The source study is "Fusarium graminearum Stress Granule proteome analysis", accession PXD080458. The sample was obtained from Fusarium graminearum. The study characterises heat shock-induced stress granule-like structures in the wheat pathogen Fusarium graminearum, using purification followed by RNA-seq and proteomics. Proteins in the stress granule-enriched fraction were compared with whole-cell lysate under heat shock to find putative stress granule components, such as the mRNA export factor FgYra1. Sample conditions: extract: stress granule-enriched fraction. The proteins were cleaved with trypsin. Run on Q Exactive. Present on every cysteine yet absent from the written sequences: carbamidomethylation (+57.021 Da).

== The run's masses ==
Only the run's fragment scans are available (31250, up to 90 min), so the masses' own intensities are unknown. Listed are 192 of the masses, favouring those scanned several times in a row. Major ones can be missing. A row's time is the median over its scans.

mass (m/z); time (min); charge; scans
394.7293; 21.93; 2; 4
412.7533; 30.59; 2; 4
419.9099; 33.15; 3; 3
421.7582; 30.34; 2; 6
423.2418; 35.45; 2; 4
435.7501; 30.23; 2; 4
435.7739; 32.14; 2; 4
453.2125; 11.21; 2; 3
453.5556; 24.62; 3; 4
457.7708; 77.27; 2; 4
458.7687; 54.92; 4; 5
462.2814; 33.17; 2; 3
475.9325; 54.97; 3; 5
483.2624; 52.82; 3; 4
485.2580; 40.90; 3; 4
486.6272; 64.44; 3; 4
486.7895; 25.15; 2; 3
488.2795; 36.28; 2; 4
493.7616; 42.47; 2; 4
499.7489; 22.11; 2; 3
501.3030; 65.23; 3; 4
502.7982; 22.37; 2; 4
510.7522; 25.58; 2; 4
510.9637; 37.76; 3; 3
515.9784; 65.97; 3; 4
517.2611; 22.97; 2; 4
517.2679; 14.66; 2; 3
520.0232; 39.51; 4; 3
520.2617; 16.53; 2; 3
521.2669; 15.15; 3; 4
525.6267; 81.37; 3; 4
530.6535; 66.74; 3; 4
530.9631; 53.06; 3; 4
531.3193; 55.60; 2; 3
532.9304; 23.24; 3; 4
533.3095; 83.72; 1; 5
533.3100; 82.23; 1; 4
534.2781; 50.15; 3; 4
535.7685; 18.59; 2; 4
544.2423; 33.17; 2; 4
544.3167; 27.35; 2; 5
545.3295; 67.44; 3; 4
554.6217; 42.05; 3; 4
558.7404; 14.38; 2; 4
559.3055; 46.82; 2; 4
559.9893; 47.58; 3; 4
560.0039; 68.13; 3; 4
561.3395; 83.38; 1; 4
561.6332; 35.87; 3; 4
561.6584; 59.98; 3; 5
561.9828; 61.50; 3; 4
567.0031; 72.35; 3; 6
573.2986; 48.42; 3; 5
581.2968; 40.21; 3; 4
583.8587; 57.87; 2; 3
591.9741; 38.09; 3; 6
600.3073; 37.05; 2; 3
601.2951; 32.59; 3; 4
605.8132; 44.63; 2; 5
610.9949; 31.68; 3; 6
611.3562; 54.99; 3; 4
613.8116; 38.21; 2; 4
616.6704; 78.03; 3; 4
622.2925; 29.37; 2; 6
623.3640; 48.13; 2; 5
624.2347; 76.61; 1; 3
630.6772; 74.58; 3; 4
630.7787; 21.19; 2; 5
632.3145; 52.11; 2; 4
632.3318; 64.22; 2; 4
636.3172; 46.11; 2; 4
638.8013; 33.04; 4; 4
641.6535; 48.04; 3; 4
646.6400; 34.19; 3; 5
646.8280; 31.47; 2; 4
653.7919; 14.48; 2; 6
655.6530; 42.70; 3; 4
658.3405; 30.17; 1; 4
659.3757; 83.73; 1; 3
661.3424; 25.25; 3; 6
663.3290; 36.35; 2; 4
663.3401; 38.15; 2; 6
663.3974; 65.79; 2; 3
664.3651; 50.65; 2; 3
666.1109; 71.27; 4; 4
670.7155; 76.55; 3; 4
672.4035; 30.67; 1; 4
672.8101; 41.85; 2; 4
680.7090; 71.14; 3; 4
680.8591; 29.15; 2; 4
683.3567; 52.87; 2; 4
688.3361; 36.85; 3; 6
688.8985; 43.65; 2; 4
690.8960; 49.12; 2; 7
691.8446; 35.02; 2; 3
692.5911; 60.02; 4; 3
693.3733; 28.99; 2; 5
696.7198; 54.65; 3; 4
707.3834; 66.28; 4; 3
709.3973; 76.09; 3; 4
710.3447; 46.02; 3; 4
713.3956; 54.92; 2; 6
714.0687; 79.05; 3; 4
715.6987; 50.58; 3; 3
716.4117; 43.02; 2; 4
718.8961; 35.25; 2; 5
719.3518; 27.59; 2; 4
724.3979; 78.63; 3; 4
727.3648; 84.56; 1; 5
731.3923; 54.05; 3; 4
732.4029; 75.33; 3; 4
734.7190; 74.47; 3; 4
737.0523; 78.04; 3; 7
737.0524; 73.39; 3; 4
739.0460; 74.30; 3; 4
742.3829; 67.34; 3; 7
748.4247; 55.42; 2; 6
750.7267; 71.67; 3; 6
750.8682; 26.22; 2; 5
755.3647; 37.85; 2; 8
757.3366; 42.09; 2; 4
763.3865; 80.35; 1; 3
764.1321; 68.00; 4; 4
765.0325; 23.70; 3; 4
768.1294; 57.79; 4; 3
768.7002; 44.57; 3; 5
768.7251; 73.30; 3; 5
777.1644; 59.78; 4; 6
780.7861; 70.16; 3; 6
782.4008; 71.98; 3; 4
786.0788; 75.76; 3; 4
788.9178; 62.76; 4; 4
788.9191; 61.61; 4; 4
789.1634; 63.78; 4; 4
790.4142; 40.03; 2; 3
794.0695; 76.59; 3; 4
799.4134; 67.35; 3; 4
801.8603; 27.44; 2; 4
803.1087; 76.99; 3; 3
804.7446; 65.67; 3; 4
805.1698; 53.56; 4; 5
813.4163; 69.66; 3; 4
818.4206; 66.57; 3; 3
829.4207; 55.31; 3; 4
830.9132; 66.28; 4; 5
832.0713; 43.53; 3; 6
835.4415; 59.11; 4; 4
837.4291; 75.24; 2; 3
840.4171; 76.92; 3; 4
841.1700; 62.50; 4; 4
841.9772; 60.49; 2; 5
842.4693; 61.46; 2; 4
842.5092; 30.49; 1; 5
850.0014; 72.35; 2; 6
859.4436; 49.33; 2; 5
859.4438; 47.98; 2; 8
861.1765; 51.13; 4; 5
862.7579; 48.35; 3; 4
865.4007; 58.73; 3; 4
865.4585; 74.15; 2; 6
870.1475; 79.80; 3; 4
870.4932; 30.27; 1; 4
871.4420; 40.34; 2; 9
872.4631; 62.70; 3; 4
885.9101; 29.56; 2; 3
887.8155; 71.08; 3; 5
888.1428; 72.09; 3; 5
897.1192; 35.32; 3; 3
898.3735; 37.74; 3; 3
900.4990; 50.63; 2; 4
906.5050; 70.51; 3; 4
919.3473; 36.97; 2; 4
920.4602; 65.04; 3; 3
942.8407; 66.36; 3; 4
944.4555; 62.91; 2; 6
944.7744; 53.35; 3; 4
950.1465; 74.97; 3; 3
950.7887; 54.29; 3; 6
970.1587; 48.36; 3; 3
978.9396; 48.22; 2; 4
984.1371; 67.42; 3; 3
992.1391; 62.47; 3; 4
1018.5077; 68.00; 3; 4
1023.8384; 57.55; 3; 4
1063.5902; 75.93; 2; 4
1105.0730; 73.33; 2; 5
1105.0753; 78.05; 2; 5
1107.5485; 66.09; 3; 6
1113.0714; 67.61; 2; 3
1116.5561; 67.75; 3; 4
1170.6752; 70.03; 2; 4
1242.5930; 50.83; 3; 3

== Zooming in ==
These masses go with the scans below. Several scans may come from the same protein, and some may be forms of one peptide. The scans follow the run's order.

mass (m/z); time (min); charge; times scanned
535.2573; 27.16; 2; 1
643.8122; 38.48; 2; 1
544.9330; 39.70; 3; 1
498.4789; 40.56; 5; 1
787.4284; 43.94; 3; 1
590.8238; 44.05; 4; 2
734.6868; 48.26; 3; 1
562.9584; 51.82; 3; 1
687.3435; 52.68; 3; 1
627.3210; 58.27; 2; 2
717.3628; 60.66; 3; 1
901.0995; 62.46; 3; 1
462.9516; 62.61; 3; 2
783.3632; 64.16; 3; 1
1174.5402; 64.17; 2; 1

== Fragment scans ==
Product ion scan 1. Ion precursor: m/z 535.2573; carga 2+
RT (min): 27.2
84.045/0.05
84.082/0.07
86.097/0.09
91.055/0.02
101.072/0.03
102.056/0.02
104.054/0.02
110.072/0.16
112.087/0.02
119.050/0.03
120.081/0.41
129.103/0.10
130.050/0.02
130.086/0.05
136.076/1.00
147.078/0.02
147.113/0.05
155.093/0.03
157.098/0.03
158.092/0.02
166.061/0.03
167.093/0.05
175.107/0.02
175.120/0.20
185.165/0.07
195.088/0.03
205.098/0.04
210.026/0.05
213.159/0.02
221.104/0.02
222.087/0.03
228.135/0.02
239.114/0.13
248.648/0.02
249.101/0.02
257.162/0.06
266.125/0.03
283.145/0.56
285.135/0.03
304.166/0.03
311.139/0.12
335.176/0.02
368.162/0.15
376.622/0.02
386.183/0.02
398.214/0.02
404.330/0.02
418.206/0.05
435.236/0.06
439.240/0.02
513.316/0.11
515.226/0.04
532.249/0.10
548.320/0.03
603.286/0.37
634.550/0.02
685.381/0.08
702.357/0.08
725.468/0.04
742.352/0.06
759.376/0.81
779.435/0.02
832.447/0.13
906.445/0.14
Identified fragments: {"y1": 175.120, "y3": 418.206, "y4": 532.249, "y5": 603.286, "y6": 702.357, "y7": 759.376, "y8": 906.445, "b2": 311.139, "b3": 368.162, "y1-NH3": 158.092, "y4-NH3": 515.226, "y7-NH3": 742.352, "a2": 283.145, "internal GV-CO": 129.103, "internal GV": 157.098, "internal FG": 205.098, "internal GVA": 228.135, "internal FGV": 304.166, "imm(Q-NH3)": 84.045, "imm(Q)": 101.072, "imm(R-NH3)": 112.087, "imm(F)": 120.081, "imm(Y)": 136.076}
Plausible peptides:
1) YFGVANQDR (99%)
Source protein: Probable glucan endo-1,3-beta-glucosidase eglC (OrfC, Q876W8, Gibberella zeae)

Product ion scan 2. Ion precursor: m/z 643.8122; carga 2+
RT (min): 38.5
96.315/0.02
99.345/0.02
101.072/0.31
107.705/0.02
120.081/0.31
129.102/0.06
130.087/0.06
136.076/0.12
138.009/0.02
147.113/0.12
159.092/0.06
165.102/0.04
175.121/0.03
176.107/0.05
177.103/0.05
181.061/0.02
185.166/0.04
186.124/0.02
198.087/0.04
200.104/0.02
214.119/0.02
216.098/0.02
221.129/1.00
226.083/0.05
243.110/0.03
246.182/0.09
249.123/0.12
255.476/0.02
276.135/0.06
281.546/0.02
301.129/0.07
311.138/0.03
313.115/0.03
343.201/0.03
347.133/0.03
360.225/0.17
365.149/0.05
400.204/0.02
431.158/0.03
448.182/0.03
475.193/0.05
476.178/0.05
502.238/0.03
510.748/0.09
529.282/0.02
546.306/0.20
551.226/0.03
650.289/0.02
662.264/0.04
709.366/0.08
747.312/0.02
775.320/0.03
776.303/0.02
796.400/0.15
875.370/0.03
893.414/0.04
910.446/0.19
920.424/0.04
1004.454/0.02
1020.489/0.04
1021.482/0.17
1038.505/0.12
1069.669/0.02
Identified fragments: {"y1": 147.113, "y2": 246.182, "y3": 360.225, "y4": 546.306, "y5": 709.366, "y6": 796.400, "y7": 910.446, "y8": 1038.505, "b2": 249.123, "y1-H2O": 129.102, "y1-NH3": 130.087, "y3-NH3": 343.201, "y4-NH3": 529.282, "y7-NH3": 893.414, "y8-H2O": 1020.489, "y8-NH3": 1021.482, "y8-H2O^2": 510.748, "a2": 221.129, "internal NV-CO": 186.124, "internal NV": 214.119, "internal QN": 243.110, "internal FQ": 276.135, "internal WN": 301.129, "internal NSY-H2O": 347.133, "internal NSY": 365.149, "internal NSYW": 551.226, "imm(Q)": 101.072, "imm(F)": 120.081, "imm(Y)": 136.076, "imm(W)": 159.092}
Plausible peptides:
1) TFQNSYWNVK (99%)
Source protein: Probable glucan endo-1,3-beta-glucosidase eglC (OrfC, Q876W8, Gibberella zeae)

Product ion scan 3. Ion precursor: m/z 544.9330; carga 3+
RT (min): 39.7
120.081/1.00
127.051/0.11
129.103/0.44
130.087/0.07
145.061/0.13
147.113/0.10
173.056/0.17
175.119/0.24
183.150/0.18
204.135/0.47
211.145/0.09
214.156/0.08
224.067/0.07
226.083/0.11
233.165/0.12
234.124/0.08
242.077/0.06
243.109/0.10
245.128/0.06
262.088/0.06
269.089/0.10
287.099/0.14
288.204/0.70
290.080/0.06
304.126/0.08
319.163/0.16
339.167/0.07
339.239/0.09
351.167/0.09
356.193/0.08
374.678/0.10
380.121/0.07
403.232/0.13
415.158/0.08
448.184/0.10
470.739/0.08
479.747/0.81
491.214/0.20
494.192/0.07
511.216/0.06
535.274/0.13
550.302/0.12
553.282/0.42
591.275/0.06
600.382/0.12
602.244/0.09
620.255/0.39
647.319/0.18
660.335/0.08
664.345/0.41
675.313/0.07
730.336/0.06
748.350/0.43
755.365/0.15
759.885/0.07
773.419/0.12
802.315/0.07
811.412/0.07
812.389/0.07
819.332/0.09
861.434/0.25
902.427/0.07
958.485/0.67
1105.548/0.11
Identified fragments: -
Plausible peptides: unidentified

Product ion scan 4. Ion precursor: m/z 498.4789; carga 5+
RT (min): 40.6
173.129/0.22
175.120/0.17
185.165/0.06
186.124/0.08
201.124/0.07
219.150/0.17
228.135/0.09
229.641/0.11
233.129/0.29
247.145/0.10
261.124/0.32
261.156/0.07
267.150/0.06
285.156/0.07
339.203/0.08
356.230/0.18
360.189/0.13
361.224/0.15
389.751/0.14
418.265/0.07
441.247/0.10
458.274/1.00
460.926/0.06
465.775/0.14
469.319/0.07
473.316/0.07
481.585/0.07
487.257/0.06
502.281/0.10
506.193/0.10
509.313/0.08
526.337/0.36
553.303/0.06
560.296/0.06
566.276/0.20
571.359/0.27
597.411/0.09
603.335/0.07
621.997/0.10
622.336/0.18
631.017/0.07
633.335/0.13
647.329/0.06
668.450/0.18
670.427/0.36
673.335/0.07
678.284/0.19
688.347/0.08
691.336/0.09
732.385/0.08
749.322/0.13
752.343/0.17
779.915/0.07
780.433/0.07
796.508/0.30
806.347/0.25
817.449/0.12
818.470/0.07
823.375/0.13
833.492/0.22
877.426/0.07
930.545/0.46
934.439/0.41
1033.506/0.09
Identified fragments: {"y1": 175.120, "y3": 361.224, "y4": 458.274, "y4^2": 229.641, "y5": 571.359, "y6": 670.427, "y7": 833.492, "y8": 930.545, "y8^2": 465.775, "y17^3": 621.997, "b3": 356.230, "b4": 469.319, "b5": 526.337, "y4-NH3": 441.247, "b3-NH3": 339.203, "b5-NH3": 509.313, "internal GK": 186.124, "internal IN": 228.135, "internal PY-CO": 233.129, "internal PY": 261.124, "internal NLG": 285.156, "y17^3 M+1": 622.336}
Plausible peptides:
1) KINLGVGAYRDDAGKPYVLPSVR (99%)
Source protein: Aspartate aminotransferase (FUG_LOCUS296850, A0A4U9FAG3, Gibberella zeae)

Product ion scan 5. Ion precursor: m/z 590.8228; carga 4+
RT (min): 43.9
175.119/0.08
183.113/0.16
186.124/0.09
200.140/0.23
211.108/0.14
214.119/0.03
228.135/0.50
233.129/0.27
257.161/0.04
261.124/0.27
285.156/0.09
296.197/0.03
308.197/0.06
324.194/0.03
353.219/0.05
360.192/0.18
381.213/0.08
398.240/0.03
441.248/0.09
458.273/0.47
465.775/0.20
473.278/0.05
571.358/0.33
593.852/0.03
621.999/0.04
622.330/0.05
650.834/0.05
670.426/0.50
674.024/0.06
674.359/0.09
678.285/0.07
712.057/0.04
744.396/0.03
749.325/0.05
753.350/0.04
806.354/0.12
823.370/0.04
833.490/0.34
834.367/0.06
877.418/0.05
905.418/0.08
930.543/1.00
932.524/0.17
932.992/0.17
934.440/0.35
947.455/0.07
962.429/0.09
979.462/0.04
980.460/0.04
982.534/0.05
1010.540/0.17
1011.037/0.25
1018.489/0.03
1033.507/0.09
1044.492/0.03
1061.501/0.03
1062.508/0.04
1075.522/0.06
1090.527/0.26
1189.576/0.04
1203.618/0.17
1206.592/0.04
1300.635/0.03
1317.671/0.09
Compared with scan 4, the neutral mass is about 128.10 Da lighter. The peaks in common include scan 4's y1, y4, y5, y6, y7, y8, y8^2 and y17^3. Moved by the same mass: that scan's b3 to 228.135 (b2 here), b5 to 398.240 (b4 here).
Identified fragments: {"y1": 175.119, "y4": 458.273, "y5": 571.358, "y6": 670.426, "y7": 833.490, "y8": 930.543, "y8^2": 465.775, "y11^2": 593.852, "y17^3": 621.999, "y19^2": 1010.540, "y19^3": 674.024, "b2": 228.135, "b4": 398.240, "y2-NH3": 257.161, "y4-NH3": 441.248, "b2-NH3": 211.108, "b3-NH3": 324.194, "b4-NH3": 381.213, "a2": 200.140, "internal GK": 186.124, "internal GVG": 214.119, "internal PY-CO": 233.129, "internal PY": 261.124, "internal NLG": 285.156, "internal PYV": 360.192, "internal PYVL": 473.278, "y17^3 M+1": 622.330, "y19^3 M+1": 674.359, "y19^2 M+1": 1011.037}
Plausible peptides:
1) INLGVGAYRDDAGKPYVLPSVR (99%)
Source protein: Aspartate aminotransferase (FUG_LOCUS296850, A0A4U9FAG3, Gibberella zeae)

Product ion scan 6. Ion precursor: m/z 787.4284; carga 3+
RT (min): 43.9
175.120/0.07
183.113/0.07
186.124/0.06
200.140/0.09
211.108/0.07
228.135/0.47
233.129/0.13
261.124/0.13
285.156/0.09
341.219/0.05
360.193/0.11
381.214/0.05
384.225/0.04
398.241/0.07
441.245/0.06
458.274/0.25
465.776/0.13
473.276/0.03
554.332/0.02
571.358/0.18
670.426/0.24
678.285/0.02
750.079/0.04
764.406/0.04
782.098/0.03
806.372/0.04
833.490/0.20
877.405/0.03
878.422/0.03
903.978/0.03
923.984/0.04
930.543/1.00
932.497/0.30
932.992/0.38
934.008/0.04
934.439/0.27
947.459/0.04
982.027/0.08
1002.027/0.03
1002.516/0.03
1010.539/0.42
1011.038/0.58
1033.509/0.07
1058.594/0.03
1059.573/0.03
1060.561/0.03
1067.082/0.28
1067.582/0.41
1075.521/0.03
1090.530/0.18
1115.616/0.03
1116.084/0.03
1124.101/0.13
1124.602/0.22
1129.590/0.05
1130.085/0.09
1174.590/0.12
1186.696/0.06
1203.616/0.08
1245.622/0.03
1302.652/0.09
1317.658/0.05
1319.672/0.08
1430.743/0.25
The same neutral mass as scan 5, at another charge and at about the same time. Recurring here: scan 5's y1, y4, y5, y6, y7, y8, y8^2 and y19^2.
Identified fragments: {"y1": 175.120, "y4": 458.274, "y5": 571.358, "y6": 670.426, "y7": 833.490, "y8": 930.543, "y8^2": 465.776, "y11": 1186.696, "y16^2": 903.978, "y17^2": 932.497, "y18^2": 982.027, "y19^2": 1010.539, "y20^2": 1067.082, "y21^2": 1124.101, "b2": 228.135, "b3": 341.219, "b4": 398.241, "b6": 554.332, "b11": 1174.590, "b12": 1245.622, "b13": 1302.652, "b14": 1430.743, "b15^2": 764.406, "y4-NH3": 441.245, "y17-NH3^2": 923.984, "y19-NH3^2": 1002.027, "b2-NH3": 211.108, "b4-NH3": 381.214, "a2": 200.140, "internal GK": 186.124, "internal PY-CO": 233.129, "internal PY": 261.124, "internal NLG": 285.156, "internal PYV": 360.193, "internal NLGV": 384.225, "internal PYVL": 473.276, "y17^2 M+1": 932.992, "y19^2 M+1": 1011.038, "y20^2 M+1": 1067.582, "y21^2 M+1": 1124.602}
Plausible peptides:
1) INLGVGAYRDDAGKPYVLPSVR (99%)
Source protein: Aspartate aminotransferase (FUG_LOCUS296850, A0A4U9FAG3, Gibberella zeae)

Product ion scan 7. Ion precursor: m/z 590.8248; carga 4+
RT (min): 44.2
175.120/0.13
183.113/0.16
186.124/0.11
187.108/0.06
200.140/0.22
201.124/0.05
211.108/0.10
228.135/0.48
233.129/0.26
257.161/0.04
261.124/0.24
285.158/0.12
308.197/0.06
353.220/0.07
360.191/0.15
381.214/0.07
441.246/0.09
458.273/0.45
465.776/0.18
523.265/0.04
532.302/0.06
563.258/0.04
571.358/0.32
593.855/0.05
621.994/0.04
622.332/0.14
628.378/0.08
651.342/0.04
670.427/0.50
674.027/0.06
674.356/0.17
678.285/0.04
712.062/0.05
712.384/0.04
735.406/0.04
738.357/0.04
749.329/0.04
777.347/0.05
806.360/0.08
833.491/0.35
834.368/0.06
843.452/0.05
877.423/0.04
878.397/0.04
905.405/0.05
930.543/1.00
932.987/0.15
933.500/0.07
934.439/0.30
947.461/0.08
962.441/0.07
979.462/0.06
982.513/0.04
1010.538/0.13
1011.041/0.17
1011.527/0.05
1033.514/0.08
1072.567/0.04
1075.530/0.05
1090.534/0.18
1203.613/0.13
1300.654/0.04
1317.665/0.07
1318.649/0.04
Same neutral mass as scan 6, in a different charge state and at about the same time. The peaks in common include that scan's y1, y4, y5, y6, y7, y8, y8^2 and y19^2.
Identified fragments: {"y1": 175.120, "y4": 458.273, "y5": 571.358, "y6": 670.427, "y7": 833.491, "y8": 930.543, "y8^2": 465.776, "y11^2": 593.855, "y17^3": 621.994, "y19^2": 1010.538, "y19^3": 674.027, "b2": 228.135, "y2-NH3": 257.161, "y4-NH3": 441.246, "b2-NH3": 211.108, "b4-NH3": 381.214, "a2": 200.140, "internal GK": 186.124, "internal SV": 187.108, "internal PY-CO": 233.129, "internal PY": 261.124, "internal NLG": 285.158, "internal PYV": 360.191, "y19^2 M+1": 1011.041}
Plausible peptides:
1) INLGVGAYRDDAGKPYVLPSVR (90%)
Source protein: Aspartate aminotransferase (FUG_LOCUS296850, A0A4U9FAG3, Gibberella zeae)

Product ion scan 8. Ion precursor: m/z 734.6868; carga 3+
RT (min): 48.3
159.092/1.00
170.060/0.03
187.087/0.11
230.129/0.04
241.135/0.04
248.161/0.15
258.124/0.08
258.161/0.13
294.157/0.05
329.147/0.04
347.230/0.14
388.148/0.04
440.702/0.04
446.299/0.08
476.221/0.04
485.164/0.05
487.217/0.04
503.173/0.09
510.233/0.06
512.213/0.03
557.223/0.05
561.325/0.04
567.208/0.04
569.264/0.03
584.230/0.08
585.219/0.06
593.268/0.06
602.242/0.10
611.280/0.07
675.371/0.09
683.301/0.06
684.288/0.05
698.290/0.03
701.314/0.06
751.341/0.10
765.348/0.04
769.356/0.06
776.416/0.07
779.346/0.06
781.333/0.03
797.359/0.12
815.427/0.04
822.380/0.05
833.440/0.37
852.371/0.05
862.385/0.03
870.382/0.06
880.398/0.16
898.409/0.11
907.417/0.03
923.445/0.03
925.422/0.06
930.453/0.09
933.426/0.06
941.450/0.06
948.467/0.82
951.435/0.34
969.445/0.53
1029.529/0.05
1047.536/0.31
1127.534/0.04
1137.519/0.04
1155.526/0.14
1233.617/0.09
Identified fragments: {"y2": 248.161, "y3": 347.230, "y4": 446.299, "y5": 561.325, "y6": 675.371, "y7": 776.416, "y8": 833.440, "y9": 948.467, "y10": 1047.536, "y11": 1233.617, "b3": 294.157, "b5": 510.233, "b6": 611.280, "b7": 797.359, "b8": 898.409, "b9": 969.445, "b10": 1155.526, "y8-H2O": 815.427, "y9-H2O": 930.453, "y10-H2O": 1029.529, "b6-H2O": 593.268, "b7-H2O": 779.346, "b8-H2O": 880.398, "b8-H2O^2": 440.702, "b9-H2O": 951.435, "b9-H2O^2": 476.221, "b10-H2O": 1137.519, "b10-H2O^2": 569.264, "a9": 941.450, "a10": 1127.534, "internal AW-CO": 230.129, "internal AW": 258.124, "internal NDV": 329.147, "internal DGTN": 388.148, "imm(W)": 159.092}
Plausible peptides:
1) VGHTDTWTAWVDGTNDVVTK (99%)
Source protein: Probable glucan endo-1,3-beta-glucosidase eglC (OrfC, Q876W8, Gibberella zeae)

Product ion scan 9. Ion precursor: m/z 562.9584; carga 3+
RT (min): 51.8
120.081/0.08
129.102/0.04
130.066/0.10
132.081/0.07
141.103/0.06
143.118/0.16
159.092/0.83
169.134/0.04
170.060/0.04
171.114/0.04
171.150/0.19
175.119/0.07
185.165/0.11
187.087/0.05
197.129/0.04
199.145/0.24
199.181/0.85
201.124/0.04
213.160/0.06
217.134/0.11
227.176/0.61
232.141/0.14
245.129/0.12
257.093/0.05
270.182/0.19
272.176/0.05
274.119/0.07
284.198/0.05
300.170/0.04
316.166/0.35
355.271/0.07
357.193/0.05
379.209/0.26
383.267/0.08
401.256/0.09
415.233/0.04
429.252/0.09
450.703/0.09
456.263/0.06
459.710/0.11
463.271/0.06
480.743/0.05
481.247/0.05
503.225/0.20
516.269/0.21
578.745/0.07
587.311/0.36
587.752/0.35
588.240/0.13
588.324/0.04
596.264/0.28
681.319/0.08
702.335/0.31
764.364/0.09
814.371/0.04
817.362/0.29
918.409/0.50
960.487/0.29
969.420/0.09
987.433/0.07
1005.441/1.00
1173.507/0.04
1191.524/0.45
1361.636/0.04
Identified fragments: {"y1": 175.119, "y2": 232.141, "y3": 379.209, "y4": 516.269, "y5": 587.311, "y6": 702.335, "y7": 817.362, "y8": 918.409, "y8^2": 459.710, "y9": 1005.441, "y9^2": 503.225, "y10": 1191.524, "y10^2": 596.264, "y12": 1361.636, "y12^2": 681.319, "b2": 227.176, "b4": 383.267, "y8-H2O^2": 450.703, "y9-H2O": 987.433, "y10-H2O": 1173.507, "y10-NH3^2": 587.752, "a2": 199.181, "a4": 355.271, "internal GI-CO": 143.118, "internal GI": 171.114, "internal LV-CO": 185.165, "internal LV": 213.160, "internal LVG": 270.182, "internal IW-CO": 272.176, "internal WS": 274.119, "internal IW": 300.170, "internal GIW": 357.193, "internal VGIW": 456.263, "imm(F)": 120.081, "imm(W)": 159.092}
Plausible peptides:
1) ILVGIWSTDDAHFGR (99%)
Source protein: Probable glucan endo-1,3-beta-glucosidase eglC (OrfC, Q876W8, Gibberella zeae)

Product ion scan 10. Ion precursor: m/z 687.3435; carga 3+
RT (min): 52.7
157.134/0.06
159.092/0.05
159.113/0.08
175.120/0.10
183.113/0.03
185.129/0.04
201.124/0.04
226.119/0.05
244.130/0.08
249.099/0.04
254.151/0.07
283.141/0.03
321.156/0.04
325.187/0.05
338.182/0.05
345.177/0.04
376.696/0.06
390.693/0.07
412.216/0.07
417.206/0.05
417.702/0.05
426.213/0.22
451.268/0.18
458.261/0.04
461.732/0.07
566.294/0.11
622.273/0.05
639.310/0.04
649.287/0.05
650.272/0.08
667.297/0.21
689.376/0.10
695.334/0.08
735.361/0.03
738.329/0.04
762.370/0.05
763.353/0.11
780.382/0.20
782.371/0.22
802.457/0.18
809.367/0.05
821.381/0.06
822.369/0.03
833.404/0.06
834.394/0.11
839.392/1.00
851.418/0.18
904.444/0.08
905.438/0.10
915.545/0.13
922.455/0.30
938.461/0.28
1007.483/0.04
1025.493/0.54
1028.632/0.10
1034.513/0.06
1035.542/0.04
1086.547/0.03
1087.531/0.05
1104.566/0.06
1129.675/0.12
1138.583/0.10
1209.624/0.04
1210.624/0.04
Identified fragments: {"y1": 175.120, "y2": 338.182, "y3": 451.268, "y4": 566.294, "y5": 695.334, "y6": 782.371, "y7": 839.392, "y8": 938.461, "y9": 1025.493, "y10": 1138.583, "y11": 1209.624, "b6": 667.297, "b7": 780.382, "b7^2": 390.693, "b8": 851.418, "b8^2": 426.213, "b9": 922.455, "b9^2": 461.732, "b10": 1035.542, "y2-NH3": 321.156, "y7-H2O": 821.381, "y7-NH3": 822.369, "y9-H2O": 1007.483, "b2-NH3": 249.099, "b6-H2O": 649.287, "b6-NH3": 650.272, "b7-H2O": 762.370, "b7-NH3": 763.353, "b8-H2O": 833.404, "b8-NH3": 834.394, "b8-H2O^2": 417.206, "b8-NH3^2": 417.702, "b9-H2O": 904.444, "b9-NH3": 905.438, "b11-H2O": 1104.566, "internal IA-CO": 157.134, "internal IS-H2O": 183.113, "internal IA": 185.129, "internal IS": 201.124, "imm(W)": 159.092, "y11 M+1": 1210.624}
Plausible peptides:
1) QHGTGWIAAISVGSEDLYR (99%)
Source protein: Probable glucan endo-1,3-beta-glucosidase eglC (OrfC, Q876W8, Gibberella zeae)
Probable co-eluting peptide: DKTLIIWNLTR, charge 2, m/z 686.90; its peaks: b2 244.130, b3 345.177, b4 458.261, y5 689.376, y6 802.457, y7 915.545, y8 1028.632, y9 1129.675

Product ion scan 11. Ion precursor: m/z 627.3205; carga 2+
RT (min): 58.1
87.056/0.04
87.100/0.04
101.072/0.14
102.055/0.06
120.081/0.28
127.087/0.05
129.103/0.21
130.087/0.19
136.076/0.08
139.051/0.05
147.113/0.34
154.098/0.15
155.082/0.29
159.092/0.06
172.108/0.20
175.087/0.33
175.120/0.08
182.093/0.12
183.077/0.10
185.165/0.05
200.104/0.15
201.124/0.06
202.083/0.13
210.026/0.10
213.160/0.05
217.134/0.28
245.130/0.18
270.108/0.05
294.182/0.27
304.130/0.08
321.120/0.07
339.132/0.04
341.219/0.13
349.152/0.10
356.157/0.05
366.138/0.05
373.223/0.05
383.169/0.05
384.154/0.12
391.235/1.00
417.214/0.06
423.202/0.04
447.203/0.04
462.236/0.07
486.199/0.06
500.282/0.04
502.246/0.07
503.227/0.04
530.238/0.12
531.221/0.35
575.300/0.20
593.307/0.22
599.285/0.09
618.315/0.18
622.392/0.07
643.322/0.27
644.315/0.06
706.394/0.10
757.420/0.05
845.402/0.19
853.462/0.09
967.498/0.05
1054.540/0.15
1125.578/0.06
Identified fragments: -
Plausible peptides: no reliable match

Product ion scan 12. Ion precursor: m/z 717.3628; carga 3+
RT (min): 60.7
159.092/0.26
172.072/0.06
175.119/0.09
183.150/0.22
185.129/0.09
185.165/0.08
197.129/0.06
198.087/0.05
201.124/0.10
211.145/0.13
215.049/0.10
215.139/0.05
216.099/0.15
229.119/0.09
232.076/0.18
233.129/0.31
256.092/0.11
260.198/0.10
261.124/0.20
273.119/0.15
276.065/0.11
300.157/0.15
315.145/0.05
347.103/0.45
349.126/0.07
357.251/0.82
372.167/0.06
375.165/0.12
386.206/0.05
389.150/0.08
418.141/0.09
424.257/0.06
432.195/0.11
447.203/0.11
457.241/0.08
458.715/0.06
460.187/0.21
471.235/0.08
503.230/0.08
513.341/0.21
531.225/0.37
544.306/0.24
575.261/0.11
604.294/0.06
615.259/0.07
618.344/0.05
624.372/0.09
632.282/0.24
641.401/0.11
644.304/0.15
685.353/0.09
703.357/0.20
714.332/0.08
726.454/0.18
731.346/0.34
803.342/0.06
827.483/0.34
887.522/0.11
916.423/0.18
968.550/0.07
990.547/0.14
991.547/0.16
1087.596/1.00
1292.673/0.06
Identified fragments: {"y2": 260.198, "y3": 357.251, "y5": 513.341, "y6": 641.401, "y7": 827.483, "y8": 990.547, "y9": 1087.596, "y9^2": 544.306, "b2": 232.076, "b3": 347.103, "b4": 460.187, "b5": 531.225, "b6": 644.304, "b9": 916.423, "y6-NH3": 624.372, "a4": 432.195, "a5": 503.230, "internal NG": 172.072, "internal PI-CO": 183.150, "internal IA": 185.129, "internal VP": 197.129, "internal TN-H2O": 198.087, "internal DI-CO": 201.124, "internal PI": 211.145, "internal IT": 215.139, "internal TN": 216.099, "internal DI": 229.119, "internal PY-CO": 233.129, "internal PY": 261.124, "internal TNG": 273.119, "internal CD": 276.065, "internal DIA": 300.157, "internal WQ": 315.145, "internal WQG": 372.167, "internal ITNG": 386.206, "internal CDI": 389.150, "internal PYW": 447.203, "internal WQGV": 471.235, "internal PYWQ": 575.261, "internal PYWQG": 632.282, "imm(W)": 159.092, "y8 M+1": 991.547}
Plausible peptides:
1) ACDIAITNGFPYWQGVPIK (99%)
Source protein: Probable glucan endo-1,3-beta-glucosidase eglC (OrfC, Q876W8, Gibberella zeae)

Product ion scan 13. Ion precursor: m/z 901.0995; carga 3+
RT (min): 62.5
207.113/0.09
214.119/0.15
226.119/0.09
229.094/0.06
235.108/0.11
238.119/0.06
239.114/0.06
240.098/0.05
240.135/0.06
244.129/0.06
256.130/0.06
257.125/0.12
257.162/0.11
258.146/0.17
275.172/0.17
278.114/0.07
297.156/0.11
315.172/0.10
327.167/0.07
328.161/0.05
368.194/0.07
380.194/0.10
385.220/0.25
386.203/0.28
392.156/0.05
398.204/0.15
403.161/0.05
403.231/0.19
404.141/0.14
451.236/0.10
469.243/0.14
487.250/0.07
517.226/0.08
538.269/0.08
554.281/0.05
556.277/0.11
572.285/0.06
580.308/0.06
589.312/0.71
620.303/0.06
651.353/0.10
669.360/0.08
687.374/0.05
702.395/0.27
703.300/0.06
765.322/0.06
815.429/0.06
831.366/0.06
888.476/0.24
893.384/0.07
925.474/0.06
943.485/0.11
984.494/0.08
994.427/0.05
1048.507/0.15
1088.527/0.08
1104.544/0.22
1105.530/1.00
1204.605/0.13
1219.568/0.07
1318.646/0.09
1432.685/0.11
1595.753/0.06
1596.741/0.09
Identified fragments: {"y2": 275.172, "y3": 403.231, "y4": 589.312, "y5": 702.395, "y6": 888.476, "y7": 1048.507, "y8": 1105.530, "y9": 1204.605, "y10": 1318.646, "y11": 1432.685, "y12": 1595.753, "b3": 214.119, "b4": 315.172, "b6": 487.250, "b8": 687.374, "b9": 815.429, "b10": 943.485, "y2-H2O": 257.162, "y2-NH3": 258.146, "y3-H2O": 385.220, "y3-NH3": 386.203, "y4-NH3": 572.285, "b4-H2O": 297.156, "b5-H2O": 398.204, "b6-H2O": 469.243, "b7-H2O": 556.277, "b8-H2O": 669.360, "b10-H2O": 925.474, "b11-H2O": 1088.527, "internal AAT-H2O": 226.119, "internal NN": 229.094, "internal AAT": 244.129, "internal QQ": 257.125, "internal YN": 278.114, "internal NNV": 328.161, "internal YNN": 392.156, "internal GCW": 404.141, "internal GCWL": 517.226}
Plausible peptides:
1) AAATTASLQQYYNNVGCWLWQQK (99%)
Source protein: Probable glucan endo-1,3-beta-glucosidase eglC (OrfC, Q876W8, Gibberella zeae)

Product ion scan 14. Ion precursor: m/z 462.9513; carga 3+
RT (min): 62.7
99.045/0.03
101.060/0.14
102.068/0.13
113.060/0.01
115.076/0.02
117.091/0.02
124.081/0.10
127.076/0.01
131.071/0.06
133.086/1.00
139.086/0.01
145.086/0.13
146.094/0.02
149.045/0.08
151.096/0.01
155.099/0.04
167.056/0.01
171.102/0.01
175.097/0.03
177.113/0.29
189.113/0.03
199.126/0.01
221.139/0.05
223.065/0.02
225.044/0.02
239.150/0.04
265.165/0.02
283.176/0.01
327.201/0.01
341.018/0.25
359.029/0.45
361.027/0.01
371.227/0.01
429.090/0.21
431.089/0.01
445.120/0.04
Identified fragments: -
Plausible peptides: unassigned

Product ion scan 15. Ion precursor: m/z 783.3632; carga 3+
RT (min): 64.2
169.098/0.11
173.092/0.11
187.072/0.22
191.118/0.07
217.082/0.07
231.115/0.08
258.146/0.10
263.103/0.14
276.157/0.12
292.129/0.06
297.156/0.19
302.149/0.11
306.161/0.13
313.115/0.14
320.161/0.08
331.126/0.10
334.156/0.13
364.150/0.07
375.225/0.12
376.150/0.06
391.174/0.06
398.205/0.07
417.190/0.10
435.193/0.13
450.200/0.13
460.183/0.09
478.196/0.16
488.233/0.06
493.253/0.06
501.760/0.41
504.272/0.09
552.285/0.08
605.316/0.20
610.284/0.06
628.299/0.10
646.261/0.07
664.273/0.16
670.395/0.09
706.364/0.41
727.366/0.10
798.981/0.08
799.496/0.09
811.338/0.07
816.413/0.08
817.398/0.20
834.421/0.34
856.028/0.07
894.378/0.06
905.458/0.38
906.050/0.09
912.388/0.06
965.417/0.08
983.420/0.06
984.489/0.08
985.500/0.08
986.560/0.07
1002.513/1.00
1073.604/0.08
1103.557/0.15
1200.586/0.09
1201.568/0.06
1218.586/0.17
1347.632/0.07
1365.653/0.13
Identified fragments: {"y2": 276.157, "y3": 375.225, "y4": 504.272, "y5": 605.316, "y6": 706.364, "y7": 834.421, "y8": 905.458, "y9": 1002.513, "y9^2": 501.760, "y10": 1103.557, "y10^2": 552.285, "y11": 1218.586, "y12": 1365.653, "b2": 187.072, "b4": 331.126, "b5": 478.196, "b6": 664.273, "b7": 811.338, "b8": 912.388, "b9": 983.420, "y2-H2O": 258.146, "y7-H2O": 816.413, "y7-NH3": 817.398, "y9-NH3^2": 493.253, "y11-H2O": 1200.586, "y11-NH3": 1201.568, "y12-H2O": 1347.632, "b4-H2O": 313.115, "b5-H2O": 460.183, "b6-H2O": 646.261, "b8-H2O": 894.378, "b9-H2O": 965.417, "a5": 450.200, "internal PA": 169.098, "internal TA": 173.092, "internal DT": 217.082, "internal FD": 263.103, "internal SGF": 292.129, "internal PAQ": 297.156, "internal FTA-H2O": 302.149, "internal FW-CO": 306.161, "internal FTA": 320.161, "internal FW": 334.156, "internal FDT": 364.150, "internal TPAQ": 398.205, "internal PAQTTE": 628.299}
Plausible peptides:
1) DASGFWFTAFDTPAQTTEVEK (99%)
Source protein: Probable glucan endo-1,3-beta-glucosidase eglC (OrfC, Q876W8, Gibberella zeae)

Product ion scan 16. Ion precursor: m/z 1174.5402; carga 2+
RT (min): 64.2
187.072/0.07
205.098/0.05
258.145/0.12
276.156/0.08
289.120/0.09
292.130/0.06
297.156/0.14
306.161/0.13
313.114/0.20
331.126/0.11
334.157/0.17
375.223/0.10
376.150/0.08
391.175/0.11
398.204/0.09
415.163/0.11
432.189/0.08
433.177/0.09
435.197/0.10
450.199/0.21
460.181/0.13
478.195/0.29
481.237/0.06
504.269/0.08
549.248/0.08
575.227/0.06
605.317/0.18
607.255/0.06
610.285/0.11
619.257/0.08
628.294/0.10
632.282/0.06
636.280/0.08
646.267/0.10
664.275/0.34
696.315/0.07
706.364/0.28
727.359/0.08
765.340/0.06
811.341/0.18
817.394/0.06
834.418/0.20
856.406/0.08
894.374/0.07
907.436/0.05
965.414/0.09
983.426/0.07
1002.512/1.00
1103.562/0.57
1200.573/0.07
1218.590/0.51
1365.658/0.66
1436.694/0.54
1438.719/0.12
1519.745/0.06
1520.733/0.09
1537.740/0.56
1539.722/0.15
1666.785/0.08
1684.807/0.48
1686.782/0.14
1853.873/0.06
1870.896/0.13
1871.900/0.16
Same neutral mass as scan 15, at another charge and at about the same time. The peaks in common include that scan's y4, y5, y6, y7, y9, y10, y11 and y12.
Identified fragments: {"y2": 276.156, "y3": 375.223, "y4": 504.269, "y5": 605.317, "y6": 706.364, "y7": 834.418, "y9": 1002.512, "y10": 1103.562, "y11": 1218.590, "y12": 1365.658, "y13": 1436.694, "y14": 1537.740, "y15": 1684.807, "y16": 1870.896, "b2": 187.072, "b4": 331.126, "b5": 478.195, "b6": 664.275, "b7": 811.341, "b9": 983.426, "y2-H2O": 258.145, "y7-NH3": 817.394, "y11-H2O": 1200.573, "y14-H2O": 1519.745, "y15-H2O": 1666.785, "y16-NH3": 1853.873, "b4-H2O": 313.114, "b5-H2O": 460.181, "b6-H2O": 646.267, "b8-H2O": 894.374, "b9-H2O": 965.414, "a5": 450.199, "a6": 636.280, "internal GF": 205.098, "internal SGF": 292.130, "internal PAQ": 297.156, "internal FW-CO": 306.161, "internal FW": 334.157, "internal GFW": 391.175, "internal TPAQ": 398.204, "internal PAQTTE": 628.294, "y16 M+1": 1871.900}
Plausible peptides:
1) DASGFWFTAFDTPAQTTEVEK (99%)
Source protein: Probable glucan endo-1,3-beta-glucosidase eglC (OrfC, Q876W8, Gibberella zeae)

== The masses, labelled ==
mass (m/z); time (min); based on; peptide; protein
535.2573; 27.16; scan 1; YFGVANQDR; OrfC
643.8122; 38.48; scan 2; TFQNSYWNVK; OrfC
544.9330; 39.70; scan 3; no label; -
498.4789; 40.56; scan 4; KINLGVGAYRDDAGKPYVLPSVR; Aspartate aminotransferase (A0A4U9FAG3)
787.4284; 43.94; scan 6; INLGVGAYRDDAGKPYVLPSVR; Aspartate aminotransferase (A0A4U9FAG3)
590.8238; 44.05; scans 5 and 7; INLGVGAYRDDAGKPYVLPSVR; Aspartate aminotransferase (A0A4U9FAG3)
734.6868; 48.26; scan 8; VGHTDTWTAWVDGTNDVVTK; OrfC
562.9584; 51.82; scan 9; ILVGIWSTDDAHFGR; OrfC
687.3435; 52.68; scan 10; QHGTGWIAAISVGSEDLYR; OrfC
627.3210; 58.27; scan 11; no label; -
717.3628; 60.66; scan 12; ACDIAITNGFPYWQGVPIK; OrfC
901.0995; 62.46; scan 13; AAATTASLQQYYNNVGCWLWQQK; OrfC
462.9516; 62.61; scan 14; no label; -
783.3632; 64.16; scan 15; DASGFWFTAFDTPAQTTEVEK; OrfC
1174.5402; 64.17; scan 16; DASGFWFTAFDTPAQTTEVEK; OrfC

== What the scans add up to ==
- Scans 1, 2, 8, 9, 10, 12, 13, 15 and 16: 8 peptides of Probable glucan endo-1,3-beta-glucosidase eglC (OrfC, Q876W8, Gibberella zeae). These scans cover residues 87-101, 112-130, 158-196, 203-212 and 241-293 of its 301 residues.
- Scans 4, 5, 6 and 7: 2 peptides of Aspartate aminotransferase (FUG_LOCUS296850, A0A4U9FAG3, Gibberella zeae). These scans cover residues 53-75 of its 422 residues.